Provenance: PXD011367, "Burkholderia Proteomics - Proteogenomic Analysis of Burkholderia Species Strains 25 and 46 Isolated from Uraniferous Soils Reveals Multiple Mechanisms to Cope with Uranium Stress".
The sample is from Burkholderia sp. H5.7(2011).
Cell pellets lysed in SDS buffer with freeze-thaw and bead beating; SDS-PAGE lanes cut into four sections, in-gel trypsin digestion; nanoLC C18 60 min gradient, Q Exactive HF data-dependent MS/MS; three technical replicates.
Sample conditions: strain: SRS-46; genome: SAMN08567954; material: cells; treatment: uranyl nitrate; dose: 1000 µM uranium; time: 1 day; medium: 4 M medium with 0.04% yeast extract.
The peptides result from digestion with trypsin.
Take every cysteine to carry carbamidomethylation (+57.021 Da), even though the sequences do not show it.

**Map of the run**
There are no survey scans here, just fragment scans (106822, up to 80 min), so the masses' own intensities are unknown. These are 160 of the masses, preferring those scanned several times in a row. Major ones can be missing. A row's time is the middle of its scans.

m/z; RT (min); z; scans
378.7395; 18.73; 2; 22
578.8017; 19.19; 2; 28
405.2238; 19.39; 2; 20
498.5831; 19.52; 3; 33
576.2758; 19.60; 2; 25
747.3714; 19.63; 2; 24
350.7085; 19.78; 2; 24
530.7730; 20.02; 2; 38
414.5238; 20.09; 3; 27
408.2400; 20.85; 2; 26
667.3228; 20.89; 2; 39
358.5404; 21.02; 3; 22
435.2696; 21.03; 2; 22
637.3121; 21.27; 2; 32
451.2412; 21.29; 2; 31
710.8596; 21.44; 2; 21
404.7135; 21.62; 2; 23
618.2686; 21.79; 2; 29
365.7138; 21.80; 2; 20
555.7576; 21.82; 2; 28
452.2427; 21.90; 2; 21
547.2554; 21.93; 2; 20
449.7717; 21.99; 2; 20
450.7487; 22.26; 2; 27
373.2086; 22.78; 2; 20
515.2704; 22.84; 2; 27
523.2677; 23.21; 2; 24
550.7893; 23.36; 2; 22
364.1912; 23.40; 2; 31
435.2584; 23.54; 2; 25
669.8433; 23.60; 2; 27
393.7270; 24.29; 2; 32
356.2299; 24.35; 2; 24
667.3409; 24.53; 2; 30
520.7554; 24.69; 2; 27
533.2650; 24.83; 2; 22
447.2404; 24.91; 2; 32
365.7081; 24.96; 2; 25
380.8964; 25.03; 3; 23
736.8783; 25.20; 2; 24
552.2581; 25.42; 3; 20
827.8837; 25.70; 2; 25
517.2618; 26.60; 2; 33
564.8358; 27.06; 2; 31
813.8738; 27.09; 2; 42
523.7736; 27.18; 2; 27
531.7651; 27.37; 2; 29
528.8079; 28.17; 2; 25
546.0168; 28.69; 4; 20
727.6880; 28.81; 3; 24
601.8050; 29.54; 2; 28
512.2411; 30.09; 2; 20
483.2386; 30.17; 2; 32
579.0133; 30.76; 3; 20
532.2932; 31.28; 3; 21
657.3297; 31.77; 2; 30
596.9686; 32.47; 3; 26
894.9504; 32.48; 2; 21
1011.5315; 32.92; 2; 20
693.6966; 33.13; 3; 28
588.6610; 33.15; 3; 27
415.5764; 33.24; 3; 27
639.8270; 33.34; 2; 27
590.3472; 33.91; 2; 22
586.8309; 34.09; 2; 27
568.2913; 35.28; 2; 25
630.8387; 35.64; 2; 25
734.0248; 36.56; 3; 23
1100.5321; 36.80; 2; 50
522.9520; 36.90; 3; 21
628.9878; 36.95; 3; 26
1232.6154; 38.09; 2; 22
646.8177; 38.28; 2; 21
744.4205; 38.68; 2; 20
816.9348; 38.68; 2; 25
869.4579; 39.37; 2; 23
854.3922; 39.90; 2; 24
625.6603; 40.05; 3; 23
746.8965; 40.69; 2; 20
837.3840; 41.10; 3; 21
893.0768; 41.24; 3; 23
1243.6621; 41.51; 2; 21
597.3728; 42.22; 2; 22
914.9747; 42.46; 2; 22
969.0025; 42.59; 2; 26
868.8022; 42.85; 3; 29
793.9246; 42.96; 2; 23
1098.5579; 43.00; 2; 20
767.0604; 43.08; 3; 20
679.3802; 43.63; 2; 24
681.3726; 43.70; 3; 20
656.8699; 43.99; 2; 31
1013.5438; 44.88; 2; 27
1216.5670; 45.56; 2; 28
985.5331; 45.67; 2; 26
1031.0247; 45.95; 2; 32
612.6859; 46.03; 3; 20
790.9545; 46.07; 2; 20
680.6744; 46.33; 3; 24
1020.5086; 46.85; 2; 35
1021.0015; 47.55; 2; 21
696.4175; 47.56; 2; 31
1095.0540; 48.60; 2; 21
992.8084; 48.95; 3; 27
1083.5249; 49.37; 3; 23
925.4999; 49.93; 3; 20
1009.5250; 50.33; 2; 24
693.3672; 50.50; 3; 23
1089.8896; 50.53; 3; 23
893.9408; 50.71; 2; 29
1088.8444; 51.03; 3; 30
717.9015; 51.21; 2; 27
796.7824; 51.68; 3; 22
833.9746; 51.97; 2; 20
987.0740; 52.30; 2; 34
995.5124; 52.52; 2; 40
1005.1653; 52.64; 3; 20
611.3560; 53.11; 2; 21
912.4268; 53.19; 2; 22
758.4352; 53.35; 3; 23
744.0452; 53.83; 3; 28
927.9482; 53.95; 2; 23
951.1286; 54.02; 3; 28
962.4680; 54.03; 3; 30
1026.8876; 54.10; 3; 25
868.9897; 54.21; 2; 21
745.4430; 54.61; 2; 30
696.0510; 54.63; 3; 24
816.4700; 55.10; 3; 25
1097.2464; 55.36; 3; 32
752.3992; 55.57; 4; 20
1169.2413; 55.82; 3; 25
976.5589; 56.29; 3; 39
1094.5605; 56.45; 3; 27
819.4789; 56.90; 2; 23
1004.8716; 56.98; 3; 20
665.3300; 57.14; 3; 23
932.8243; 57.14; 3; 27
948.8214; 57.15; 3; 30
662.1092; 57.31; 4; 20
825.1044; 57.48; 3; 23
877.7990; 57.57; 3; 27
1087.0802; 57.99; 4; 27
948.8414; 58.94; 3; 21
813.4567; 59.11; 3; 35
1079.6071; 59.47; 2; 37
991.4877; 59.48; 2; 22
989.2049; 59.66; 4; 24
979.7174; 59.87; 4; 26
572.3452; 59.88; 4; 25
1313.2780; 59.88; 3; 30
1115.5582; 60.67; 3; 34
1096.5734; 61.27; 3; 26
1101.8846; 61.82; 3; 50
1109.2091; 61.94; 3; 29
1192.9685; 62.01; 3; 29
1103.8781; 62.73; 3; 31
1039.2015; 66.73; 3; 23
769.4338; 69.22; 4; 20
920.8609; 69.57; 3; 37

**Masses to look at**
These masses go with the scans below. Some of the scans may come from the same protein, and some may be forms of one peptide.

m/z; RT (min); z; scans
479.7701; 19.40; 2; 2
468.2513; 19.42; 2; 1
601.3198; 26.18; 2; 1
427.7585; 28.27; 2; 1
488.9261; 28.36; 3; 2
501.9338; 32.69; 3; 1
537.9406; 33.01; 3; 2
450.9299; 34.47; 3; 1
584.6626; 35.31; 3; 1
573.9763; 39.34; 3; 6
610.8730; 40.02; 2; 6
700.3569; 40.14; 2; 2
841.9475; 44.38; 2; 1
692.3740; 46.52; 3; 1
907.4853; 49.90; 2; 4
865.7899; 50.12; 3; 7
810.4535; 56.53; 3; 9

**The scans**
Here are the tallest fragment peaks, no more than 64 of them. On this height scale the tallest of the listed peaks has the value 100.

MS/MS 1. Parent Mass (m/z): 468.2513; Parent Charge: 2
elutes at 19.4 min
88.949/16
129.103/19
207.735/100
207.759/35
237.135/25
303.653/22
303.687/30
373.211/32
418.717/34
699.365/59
Likeliest peptide: VHAGPTPEK
Chance of being right: 90%
From: Ribonuclease R (rnr, A0A8I1APQ7, Burkholderia cepacia)
Fragment assignments: y7 (699.365); y8++ (418.717); y3 (373.211); b2 (237.135); y1-H2O (129.103)

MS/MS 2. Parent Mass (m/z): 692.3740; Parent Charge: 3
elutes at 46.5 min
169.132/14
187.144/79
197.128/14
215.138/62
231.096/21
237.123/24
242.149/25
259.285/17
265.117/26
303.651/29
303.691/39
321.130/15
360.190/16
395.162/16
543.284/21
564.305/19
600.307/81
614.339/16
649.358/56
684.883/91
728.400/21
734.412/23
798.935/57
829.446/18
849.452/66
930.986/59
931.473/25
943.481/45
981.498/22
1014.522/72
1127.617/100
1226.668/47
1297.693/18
Likeliest peptide: LTYTEVAAVLANTKGPEAAR
Chance of being right: 99%
From: a variant or close relative of Ribonuclease R (rnr, A0A8I1APQ7, Burkholderia cepacia)
Fragment assignments: y11 (1127.617); y14++ (684.883); y6 (600.307); a2 (187.144); y10 (1014.522); y17++ (849.452); b2 (215.138); y18++ (930.986); y16++ (798.935); y13++ (649.358); y12 (1226.668); y9 (943.481); int TY (265.117); int VAA (242.149); int TY-CO (237.123); y15++ (734.412); y19++ (981.498); int TE (231.096); y5 (543.284); y7 (728.400); y11++ (564.305); y13 (1297.693); y8 (829.446); b3-H2O (360.190); b2-H2O (197.128)

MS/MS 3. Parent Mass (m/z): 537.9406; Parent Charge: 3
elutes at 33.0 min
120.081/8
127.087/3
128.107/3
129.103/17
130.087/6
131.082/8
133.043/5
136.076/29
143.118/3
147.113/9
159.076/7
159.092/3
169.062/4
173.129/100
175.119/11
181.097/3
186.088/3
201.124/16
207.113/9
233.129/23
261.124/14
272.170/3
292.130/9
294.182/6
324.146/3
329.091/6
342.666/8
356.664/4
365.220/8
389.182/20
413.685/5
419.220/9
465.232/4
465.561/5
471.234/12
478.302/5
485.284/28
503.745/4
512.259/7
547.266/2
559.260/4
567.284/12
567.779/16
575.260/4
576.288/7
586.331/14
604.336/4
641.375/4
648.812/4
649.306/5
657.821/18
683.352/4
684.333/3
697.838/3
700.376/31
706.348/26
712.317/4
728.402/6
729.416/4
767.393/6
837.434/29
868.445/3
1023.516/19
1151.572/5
Likeliest peptide: SLPYQWHNTPNVR
Chance of being right: 99%
From: Methionine biosynthesis protein MetW (metW, A0AA88Z7D7, Burkholderia cepacia)
Fragment assignments: a2 (173.129); y6 (700.376); imm. Y (136.076); y7 (837.434); y4 (485.284); y11++ (706.348); int PY-CO (233.129); int PYQ (389.182); y8 (1023.516); y10++ (657.821); y9-NH3++ (567.779); b2 (201.124); y5 (586.331); int PY (261.124); y9-H2O++ (567.284); y11+++ (471.234); y1 (175.119); y7++ (419.220); int YQ (292.130); y8++ (512.259); y9++ (576.288); y10-NH3++ (649.306); y9 (1151.572); int PYQW (575.260); y8-NH3++ (503.745); int PYQWH (712.317); y10-H2O++ (648.812); y6-NH3 (683.352); y11-NH3++ (697.838); int WH (324.146); imm. W (159.092)

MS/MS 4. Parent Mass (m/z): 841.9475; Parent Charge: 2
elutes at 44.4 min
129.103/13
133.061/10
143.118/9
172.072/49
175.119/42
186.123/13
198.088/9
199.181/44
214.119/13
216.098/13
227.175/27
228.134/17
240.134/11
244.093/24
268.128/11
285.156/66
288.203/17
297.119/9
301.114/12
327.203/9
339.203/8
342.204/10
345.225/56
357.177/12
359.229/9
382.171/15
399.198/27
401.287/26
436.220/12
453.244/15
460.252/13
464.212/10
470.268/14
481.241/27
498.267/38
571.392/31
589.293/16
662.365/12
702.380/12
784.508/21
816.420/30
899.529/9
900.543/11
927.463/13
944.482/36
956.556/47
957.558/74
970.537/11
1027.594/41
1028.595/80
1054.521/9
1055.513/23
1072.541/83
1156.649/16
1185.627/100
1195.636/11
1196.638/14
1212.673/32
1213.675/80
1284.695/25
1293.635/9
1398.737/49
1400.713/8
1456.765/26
Likeliest peptide: NGINVIQQNLEDGLR
Chance of being right: 99%
From: Methionine biosynthesis protein MetW (metW, A0AA88Z7D7, Burkholderia cepacia)
Fragment assignments: y10 (1185.627); y9 (1072.541); b3 (285.156); y3 (345.225); b2 (172.072); y12 (1398.737); y1 (175.119); b5 (498.267); y8 (944.482); y7 (816.420); b5-NH3 (481.241); b4 (399.198); y11 (1284.695); y9-NH3 (1055.513); y2 (288.203); int IN (228.134); y5 (589.293); b4-NH3 (382.171); int NV-CO (186.123); y4 (460.252); int NV (214.119); y8-NH3 (927.463); int NLE (357.177); y6 (702.380); b3-NH3 (268.128); y9-H2O (1054.521); int INV (327.203)
Probable second peptide in the scan: LLDQGQAGDNVGILLR (2+, m/z 841.46): b2 (227.175); b3 (342.204); y3 (401.287); y5 (571.392); y7 (784.508); y8 (899.529); y9 (956.556); y10 (1027.594); y12 (1212.673)

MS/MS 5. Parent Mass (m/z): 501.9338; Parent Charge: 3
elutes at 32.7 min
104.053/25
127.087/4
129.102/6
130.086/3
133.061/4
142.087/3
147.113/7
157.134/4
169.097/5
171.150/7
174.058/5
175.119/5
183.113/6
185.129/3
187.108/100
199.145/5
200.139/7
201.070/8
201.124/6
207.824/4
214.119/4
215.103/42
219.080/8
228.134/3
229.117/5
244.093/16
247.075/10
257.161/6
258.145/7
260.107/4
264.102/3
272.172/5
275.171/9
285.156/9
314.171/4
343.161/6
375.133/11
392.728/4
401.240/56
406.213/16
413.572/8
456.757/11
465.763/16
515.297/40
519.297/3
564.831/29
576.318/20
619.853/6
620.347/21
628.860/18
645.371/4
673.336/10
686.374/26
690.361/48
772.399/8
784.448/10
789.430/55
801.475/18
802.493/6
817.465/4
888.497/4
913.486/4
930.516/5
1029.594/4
Likeliest peptide: unknown

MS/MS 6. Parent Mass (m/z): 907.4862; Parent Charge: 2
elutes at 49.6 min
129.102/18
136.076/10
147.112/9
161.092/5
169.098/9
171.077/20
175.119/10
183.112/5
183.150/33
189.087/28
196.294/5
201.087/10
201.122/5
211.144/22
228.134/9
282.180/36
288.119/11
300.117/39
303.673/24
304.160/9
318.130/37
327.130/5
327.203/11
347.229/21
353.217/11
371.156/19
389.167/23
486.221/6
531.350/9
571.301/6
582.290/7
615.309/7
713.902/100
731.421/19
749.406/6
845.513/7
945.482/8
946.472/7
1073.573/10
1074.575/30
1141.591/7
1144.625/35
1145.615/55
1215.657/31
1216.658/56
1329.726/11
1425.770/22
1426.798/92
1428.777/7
Likeliest peptide: unidentified

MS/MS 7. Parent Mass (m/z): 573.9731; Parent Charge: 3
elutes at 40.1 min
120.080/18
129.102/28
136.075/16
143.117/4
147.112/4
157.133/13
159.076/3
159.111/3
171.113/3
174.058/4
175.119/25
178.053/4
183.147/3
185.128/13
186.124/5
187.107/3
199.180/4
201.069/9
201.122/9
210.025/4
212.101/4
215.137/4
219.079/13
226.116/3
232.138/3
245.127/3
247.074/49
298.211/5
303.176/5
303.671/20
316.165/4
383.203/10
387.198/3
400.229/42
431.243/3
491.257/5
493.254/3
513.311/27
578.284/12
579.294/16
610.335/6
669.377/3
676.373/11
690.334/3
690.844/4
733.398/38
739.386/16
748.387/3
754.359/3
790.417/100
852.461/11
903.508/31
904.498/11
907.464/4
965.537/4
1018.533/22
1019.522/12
Likeliest peptide: unknown

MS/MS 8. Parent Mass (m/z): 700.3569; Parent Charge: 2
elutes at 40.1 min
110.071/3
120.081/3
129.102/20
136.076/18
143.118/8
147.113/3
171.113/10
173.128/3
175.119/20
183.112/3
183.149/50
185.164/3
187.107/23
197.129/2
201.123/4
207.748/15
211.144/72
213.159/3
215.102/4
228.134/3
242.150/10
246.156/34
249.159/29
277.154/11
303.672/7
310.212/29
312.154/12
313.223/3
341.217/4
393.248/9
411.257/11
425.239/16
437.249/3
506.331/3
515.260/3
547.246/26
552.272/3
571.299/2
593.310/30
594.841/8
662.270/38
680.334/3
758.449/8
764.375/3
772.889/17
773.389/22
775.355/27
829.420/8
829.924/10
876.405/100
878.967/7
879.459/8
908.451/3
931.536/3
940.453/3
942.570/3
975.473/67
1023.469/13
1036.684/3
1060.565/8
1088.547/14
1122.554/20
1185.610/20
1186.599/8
Likeliest peptide: DVPLVTIDGEDAR
Chance of being right: 99%
From: Ribonuclease R (rnr, A0A8I1APQ7, Burkholderia cepacia)
Fragment assignments: y8 (876.405); int PL (211.144); y9 (975.473); int PL-CO (183.149); y6 (662.270); y2 (246.156); y11++ (593.310); int VPL (310.212); y7 (775.355); y5 (547.246); a2 (187.107); y1 (175.119); y11 (1185.610); b4 (425.239); y10 (1088.547); b3 (312.154); int PLVT (411.257); int VT (201.123); b2 (215.102); int LV-CO (185.164); int LV (213.159); int VT-H2O (183.112); int VT-CO (173.128); int VP (197.129)
Probable second peptide in the scan: YIVDEVQDVYR (2+, m/z 699.85): b2 (277.154); y3 (437.249); y5 (680.334); y7 (908.451); y8 (1023.469)

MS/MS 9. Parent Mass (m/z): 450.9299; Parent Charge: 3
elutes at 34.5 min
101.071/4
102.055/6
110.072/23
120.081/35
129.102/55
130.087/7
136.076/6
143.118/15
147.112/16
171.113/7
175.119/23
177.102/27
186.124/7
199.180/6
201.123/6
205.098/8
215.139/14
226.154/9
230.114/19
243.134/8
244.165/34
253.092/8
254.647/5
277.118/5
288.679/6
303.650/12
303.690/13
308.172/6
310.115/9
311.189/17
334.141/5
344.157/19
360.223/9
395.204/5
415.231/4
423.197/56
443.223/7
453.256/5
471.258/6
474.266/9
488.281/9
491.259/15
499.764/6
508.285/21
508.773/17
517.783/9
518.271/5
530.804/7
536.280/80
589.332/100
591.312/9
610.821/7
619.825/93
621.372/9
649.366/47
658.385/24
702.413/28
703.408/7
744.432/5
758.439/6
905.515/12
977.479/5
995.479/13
Likeliest peptide: IGHDILITQNVK
Chance of being right: 99%
From: Ribonuclease R (rnr, A0A8I1APQ7, Burkholderia cepacia)
Fragment assignments: y5 (589.332); b5 (536.280); b4 (423.197); y1-H2O (129.102); b6 (649.366); y6 (702.413); imm. H (110.072); a5 (508.285); int TQN (344.157); y1 (147.112); a2 (143.118); int GHD (310.115); y3 (360.223); a6 (621.372); y4 (488.281); b2 (171.113); int TQNV (443.223); y1-NH3 (130.087); y4-NH3 (471.258); b3 (308.172); b5-H2O (518.271); a4 (395.204); b7-H2O (744.432); imm. Q (101.071)

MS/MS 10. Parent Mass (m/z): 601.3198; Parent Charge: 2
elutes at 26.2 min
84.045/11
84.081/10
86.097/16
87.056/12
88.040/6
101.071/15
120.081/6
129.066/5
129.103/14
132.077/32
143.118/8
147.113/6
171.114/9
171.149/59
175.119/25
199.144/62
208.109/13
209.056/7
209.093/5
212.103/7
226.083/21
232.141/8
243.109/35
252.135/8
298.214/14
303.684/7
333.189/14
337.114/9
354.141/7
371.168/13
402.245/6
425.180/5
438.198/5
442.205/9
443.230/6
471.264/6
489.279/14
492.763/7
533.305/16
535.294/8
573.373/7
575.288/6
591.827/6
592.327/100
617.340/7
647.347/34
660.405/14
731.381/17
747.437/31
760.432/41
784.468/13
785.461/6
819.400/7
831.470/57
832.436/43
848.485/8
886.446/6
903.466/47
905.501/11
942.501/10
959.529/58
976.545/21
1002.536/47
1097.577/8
Likeliest peptide: NQQALNSLSAR
Chance of being right: 99%
From: Methionine biosynthesis protein MetW (metW, A0AA88Z7D7, Burkholderia cepacia)
Fragment assignments: y9 (959.529); y8 (831.470); y7 (760.432); b2 (243.109); y6 (647.347); y1 (175.119); b2-NH3 (226.083); imm. L/I (86.097); y5 (533.305); imm. Q (101.071); y3 (333.189); b3 (371.168); a1 (87.056); imm. Q-NH3 (84.045); y9-NH3 (942.501); b4 (442.205); y10-H2O++ (535.294); b3-NH3 (354.141); y9-H2O++ (471.264); b4-NH3 (425.180)

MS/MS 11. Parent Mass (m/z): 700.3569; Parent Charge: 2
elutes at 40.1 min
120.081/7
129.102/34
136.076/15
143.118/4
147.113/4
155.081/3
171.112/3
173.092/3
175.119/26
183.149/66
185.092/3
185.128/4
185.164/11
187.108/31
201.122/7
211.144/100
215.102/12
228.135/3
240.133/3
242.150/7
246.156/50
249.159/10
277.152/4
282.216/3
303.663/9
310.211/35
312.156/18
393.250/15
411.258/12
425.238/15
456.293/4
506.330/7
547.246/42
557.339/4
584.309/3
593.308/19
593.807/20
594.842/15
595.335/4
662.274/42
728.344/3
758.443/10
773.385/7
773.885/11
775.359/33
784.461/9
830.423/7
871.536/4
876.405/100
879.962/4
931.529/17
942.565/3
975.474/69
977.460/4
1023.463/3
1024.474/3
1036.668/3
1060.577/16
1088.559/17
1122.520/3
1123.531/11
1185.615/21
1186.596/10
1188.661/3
Same precursor as scan 8 and at about the same time. The peaks in common include scan 8's y5, y6, y7, y8, y9, y10, y11 and y11++.
Likeliest peptide: DVPLVTIDGEDAR
Chance of being right: 99%
From: Ribonuclease R (rnr, A0A8I1APQ7, Burkholderia cepacia)
Fragment assignments: y8 (876.405); int PL (211.144); y9 (975.474); int PL-CO (183.149); y2 (246.156); y6 (662.274); y5 (547.246); int VPL (310.211); y7 (775.359); a2 (187.108); y1 (175.119); y11 (1185.615); y11++ iso1 (593.807); y11++ (593.308); b3 (312.156); y10 (1088.559); b4 (425.238); int PLVT (411.258); b2 (215.102); int VT (201.122); y11-H2O++ (584.309)

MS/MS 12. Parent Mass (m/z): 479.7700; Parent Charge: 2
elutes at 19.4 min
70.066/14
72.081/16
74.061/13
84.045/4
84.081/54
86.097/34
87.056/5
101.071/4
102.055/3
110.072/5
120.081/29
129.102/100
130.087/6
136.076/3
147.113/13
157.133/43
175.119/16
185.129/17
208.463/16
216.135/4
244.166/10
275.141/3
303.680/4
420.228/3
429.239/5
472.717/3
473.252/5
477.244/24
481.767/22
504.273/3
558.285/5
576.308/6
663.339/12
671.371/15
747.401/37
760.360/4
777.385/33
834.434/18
Likeliest peptide: none found

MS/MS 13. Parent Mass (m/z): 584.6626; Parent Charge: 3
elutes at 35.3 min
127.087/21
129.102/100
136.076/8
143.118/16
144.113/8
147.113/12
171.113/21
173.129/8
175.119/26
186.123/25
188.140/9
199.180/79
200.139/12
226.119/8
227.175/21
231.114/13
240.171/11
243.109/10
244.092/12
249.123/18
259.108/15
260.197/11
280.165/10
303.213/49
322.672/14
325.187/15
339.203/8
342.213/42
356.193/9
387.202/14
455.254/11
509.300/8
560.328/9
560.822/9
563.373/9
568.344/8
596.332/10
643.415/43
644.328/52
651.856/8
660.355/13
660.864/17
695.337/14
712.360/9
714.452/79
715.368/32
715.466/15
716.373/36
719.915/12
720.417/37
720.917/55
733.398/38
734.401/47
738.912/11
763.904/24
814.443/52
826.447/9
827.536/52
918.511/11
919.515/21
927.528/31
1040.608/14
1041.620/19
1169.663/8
Likeliest peptide: LLNENGALIVAPEDKR
Chance of being right: 99%
From: Ribonuclease R (rnr, A0A8I1APQ7, Burkholderia cepacia)
Fragment assignments: a2 (199.180); y7 (814.443); y5 (644.328); y2 (303.213); y6 (715.368); y8 (927.528); y1 (175.119); b2 (227.175); b7-NH3 (695.337); y9 (1040.608); y5++ (322.672); y8-H2O++ (455.254); int NGA (243.109); b7 (712.360); int NGAL (356.193)

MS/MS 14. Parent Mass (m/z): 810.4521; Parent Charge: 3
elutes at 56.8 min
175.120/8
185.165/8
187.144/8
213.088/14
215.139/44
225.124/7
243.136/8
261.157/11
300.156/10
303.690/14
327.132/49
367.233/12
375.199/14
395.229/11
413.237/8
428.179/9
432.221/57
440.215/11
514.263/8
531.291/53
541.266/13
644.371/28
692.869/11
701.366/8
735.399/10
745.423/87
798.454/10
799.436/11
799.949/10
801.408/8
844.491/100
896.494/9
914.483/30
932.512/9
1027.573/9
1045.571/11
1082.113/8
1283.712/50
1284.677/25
Likeliest peptide: none found

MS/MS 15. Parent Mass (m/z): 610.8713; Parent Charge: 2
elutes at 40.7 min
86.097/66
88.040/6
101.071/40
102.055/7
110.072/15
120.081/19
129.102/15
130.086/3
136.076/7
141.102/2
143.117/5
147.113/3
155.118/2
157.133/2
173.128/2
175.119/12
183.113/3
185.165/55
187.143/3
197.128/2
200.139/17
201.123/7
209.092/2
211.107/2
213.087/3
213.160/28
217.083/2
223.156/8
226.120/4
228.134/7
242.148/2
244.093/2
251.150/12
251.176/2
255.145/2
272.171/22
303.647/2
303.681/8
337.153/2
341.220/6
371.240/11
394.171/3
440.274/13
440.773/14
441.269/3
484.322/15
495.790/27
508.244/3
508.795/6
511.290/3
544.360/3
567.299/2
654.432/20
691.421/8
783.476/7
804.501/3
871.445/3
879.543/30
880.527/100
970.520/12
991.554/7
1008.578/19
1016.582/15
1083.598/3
Likeliest peptide: no peptide assigned

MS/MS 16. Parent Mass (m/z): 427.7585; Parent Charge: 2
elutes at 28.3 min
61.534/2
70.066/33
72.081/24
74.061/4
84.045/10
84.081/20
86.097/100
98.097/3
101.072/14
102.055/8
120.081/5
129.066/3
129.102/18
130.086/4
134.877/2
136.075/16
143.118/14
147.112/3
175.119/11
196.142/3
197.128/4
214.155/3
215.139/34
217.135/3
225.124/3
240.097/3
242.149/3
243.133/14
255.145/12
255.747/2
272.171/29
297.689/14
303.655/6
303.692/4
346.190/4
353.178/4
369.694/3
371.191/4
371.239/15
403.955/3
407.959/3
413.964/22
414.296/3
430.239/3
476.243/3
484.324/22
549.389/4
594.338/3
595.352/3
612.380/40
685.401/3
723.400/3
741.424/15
Likeliest peptide: IEQIVPR
Chance of being right: 99%
From: Ribonuclease R (rnr, A0A8I1APQ7, Burkholderia cepacia)
Fragment assignments: imm. L/I (86.097); y5 (612.380); a2 (215.139); imm. P (70.066); y2 (272.171); imm. V (72.081); y4 (484.324); y3 (371.239); y6 (741.424); imm. Q (101.072); b2 (243.133); y2-NH3 (255.145); y1 (175.119); imm. E-H2O (84.045); imm. E (102.055); b3-H2O (353.178); int VP (197.128); b3 (371.191); y5-NH3 (595.352); int QI (242.149); int QI-CO (214.155); b2-H2O (225.124)

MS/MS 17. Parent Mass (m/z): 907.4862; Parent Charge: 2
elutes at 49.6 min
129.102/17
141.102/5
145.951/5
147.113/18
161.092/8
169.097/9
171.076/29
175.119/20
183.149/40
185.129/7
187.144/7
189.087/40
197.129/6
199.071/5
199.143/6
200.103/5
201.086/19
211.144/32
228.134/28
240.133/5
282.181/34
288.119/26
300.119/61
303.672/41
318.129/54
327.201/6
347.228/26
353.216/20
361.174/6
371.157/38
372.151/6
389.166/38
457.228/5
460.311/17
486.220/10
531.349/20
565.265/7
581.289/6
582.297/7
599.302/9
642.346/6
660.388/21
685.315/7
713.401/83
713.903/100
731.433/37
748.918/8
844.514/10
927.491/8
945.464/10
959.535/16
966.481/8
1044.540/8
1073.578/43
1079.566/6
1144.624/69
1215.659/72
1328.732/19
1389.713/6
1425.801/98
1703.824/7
Likeliest peptide: unassigned

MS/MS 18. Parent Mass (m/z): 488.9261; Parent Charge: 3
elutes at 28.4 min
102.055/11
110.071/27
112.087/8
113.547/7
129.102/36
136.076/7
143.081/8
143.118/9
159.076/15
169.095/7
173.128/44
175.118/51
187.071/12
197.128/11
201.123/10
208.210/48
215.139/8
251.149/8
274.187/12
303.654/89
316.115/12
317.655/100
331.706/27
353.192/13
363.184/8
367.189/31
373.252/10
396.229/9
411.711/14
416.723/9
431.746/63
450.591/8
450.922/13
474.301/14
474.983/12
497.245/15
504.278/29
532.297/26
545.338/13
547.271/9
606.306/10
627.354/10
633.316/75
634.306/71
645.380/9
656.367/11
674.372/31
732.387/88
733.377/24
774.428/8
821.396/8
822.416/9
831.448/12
Likeliest peptide: GRPEGHVVEVTER
Chance of being right: 99%
From: Ribonuclease R (rnr, A0A8I1APQ7, Burkholderia cepacia)
Fragment assignments: b6++ (317.655); y6 (732.387); y5 (633.316); b6 (634.306); y1 (175.118); int VT-CO (173.128); b7++ (367.189); y4 (504.278); imm. H (110.071); b7 (733.377); int EG-CO (159.076); b5 (497.245); int EG (187.071); y7 (831.448); imm. E (102.055); a6 (606.306); int VT (201.123); b8++ (416.723); imm. R-NH3 (112.087)

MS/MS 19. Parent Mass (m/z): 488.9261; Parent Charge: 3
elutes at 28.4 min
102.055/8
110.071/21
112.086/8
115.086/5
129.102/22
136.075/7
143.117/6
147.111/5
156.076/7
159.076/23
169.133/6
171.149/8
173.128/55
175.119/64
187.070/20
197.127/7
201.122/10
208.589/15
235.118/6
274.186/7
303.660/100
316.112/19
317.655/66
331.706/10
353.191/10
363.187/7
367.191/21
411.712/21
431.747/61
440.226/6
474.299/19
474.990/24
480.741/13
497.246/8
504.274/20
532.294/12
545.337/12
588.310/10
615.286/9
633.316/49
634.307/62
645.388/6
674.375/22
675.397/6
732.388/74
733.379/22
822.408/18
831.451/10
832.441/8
Same precursor as scan 18 and at about the same time. Recurring here: that scan's b6++, b7, b7++, y1, y4, y5, y6 and y7.
Likeliest peptide: GRPEGHVVEVTER
Chance of being right: 99%
From: Ribonuclease R (rnr, A0A8I1APQ7, Burkholderia cepacia)
Fragment assignments: y6 (732.388); b6++ (317.655); y1 (175.119); b6 (634.307); int VT-CO (173.128); y5 (633.316); int EG-CO (159.076); b7 (733.379); imm. H (110.071); b7++ (367.191); int EG (187.070); y4 (504.274); y7 (831.451); int VT (201.122); b8 (832.441); imm. R-NH3 (112.086); imm. E (102.055); b5 (497.246); b4 (440.226)

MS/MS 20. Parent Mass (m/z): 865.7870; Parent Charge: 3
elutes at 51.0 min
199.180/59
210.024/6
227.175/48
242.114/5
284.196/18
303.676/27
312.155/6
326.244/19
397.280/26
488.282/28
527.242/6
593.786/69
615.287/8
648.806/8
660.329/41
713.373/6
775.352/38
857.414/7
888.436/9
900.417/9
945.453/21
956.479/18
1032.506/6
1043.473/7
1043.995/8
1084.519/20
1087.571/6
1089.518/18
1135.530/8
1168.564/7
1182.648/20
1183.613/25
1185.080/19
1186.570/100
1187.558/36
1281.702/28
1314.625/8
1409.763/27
Likeliest peptide: LIVAIADVSHYVQPGSGLDGDAVE[Methyl]R
Chance of being right: 75%
Next best: LIVAIADVSHYVQPGSGLDGDAVER[Methyl] (prob. 5%)
From: a variant or close relative of Ribonuclease R (rnr, A0A8I1APQ7, Burkholderia cepacia)
Fragment assignments, taking the likeliest candidate: y12 (1186.570); y12++ (593.786); a2 (199.180); b2 (227.175); y6 (660.329); y7 (775.352); b12 (1281.702); y4 (488.282); b13 (1409.763); b4 (397.280); y9 (945.453); b11 (1182.648); y23++ (1185.080); b3 (326.244); y11 (1089.518); int IVA (284.196); y8 (888.436); y13 (1314.625); y13-H2O++ (648.806); y16++ (857.414); y12-H2O (1168.564); y10 (1032.506); int PGSGLD (527.242); int PGS (242.114)

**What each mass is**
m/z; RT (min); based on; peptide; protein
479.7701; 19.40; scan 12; unknown; -
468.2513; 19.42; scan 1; VHAGPTPEK; rnr
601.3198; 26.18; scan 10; NQQALNSLSAR; metW
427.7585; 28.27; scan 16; IEQIVPR; rnr
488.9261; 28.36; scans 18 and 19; GRPEGHVVEVTER; rnr
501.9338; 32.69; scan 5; unknown; -
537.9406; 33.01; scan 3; SLPYQWHNTPNVR; metW
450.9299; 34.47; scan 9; IGHDILITQNVK; rnr
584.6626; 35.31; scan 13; LLNENGALIVAPEDKR; rnr
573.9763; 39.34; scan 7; unknown; -
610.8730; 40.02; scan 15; unknown; -
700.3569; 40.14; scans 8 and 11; DVPLVTIDGEDAR; rnr
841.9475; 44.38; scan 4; NGINVIQQNLEDGLR; metW
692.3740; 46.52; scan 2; LTYTEVAAVLANTKGPEAAR; a variant or close relative of rnr
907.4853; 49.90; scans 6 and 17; unknown; -
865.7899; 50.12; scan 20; LIVAIADVSHYVQPGSGLDGDAVE[Methyl]R (site uncertain); a variant or close relative of rnr
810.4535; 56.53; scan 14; unknown; -

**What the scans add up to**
- Scans 1, 2, 8, 9, 11, 13, 16, 18, 19 and 20: 8 peptides of Ribonuclease R (rnr, A0A8I1APQ7, Burkholderia cepacia) or of its close relatives.
- Scans 3, 4 and 10: 3 peptides of Methionine biosynthesis protein MetW (metW, A0AA88Z7D7, Burkholderia cepacia). These scans cover residues 2-12, 66-80 and 142-154 of its 202 residues.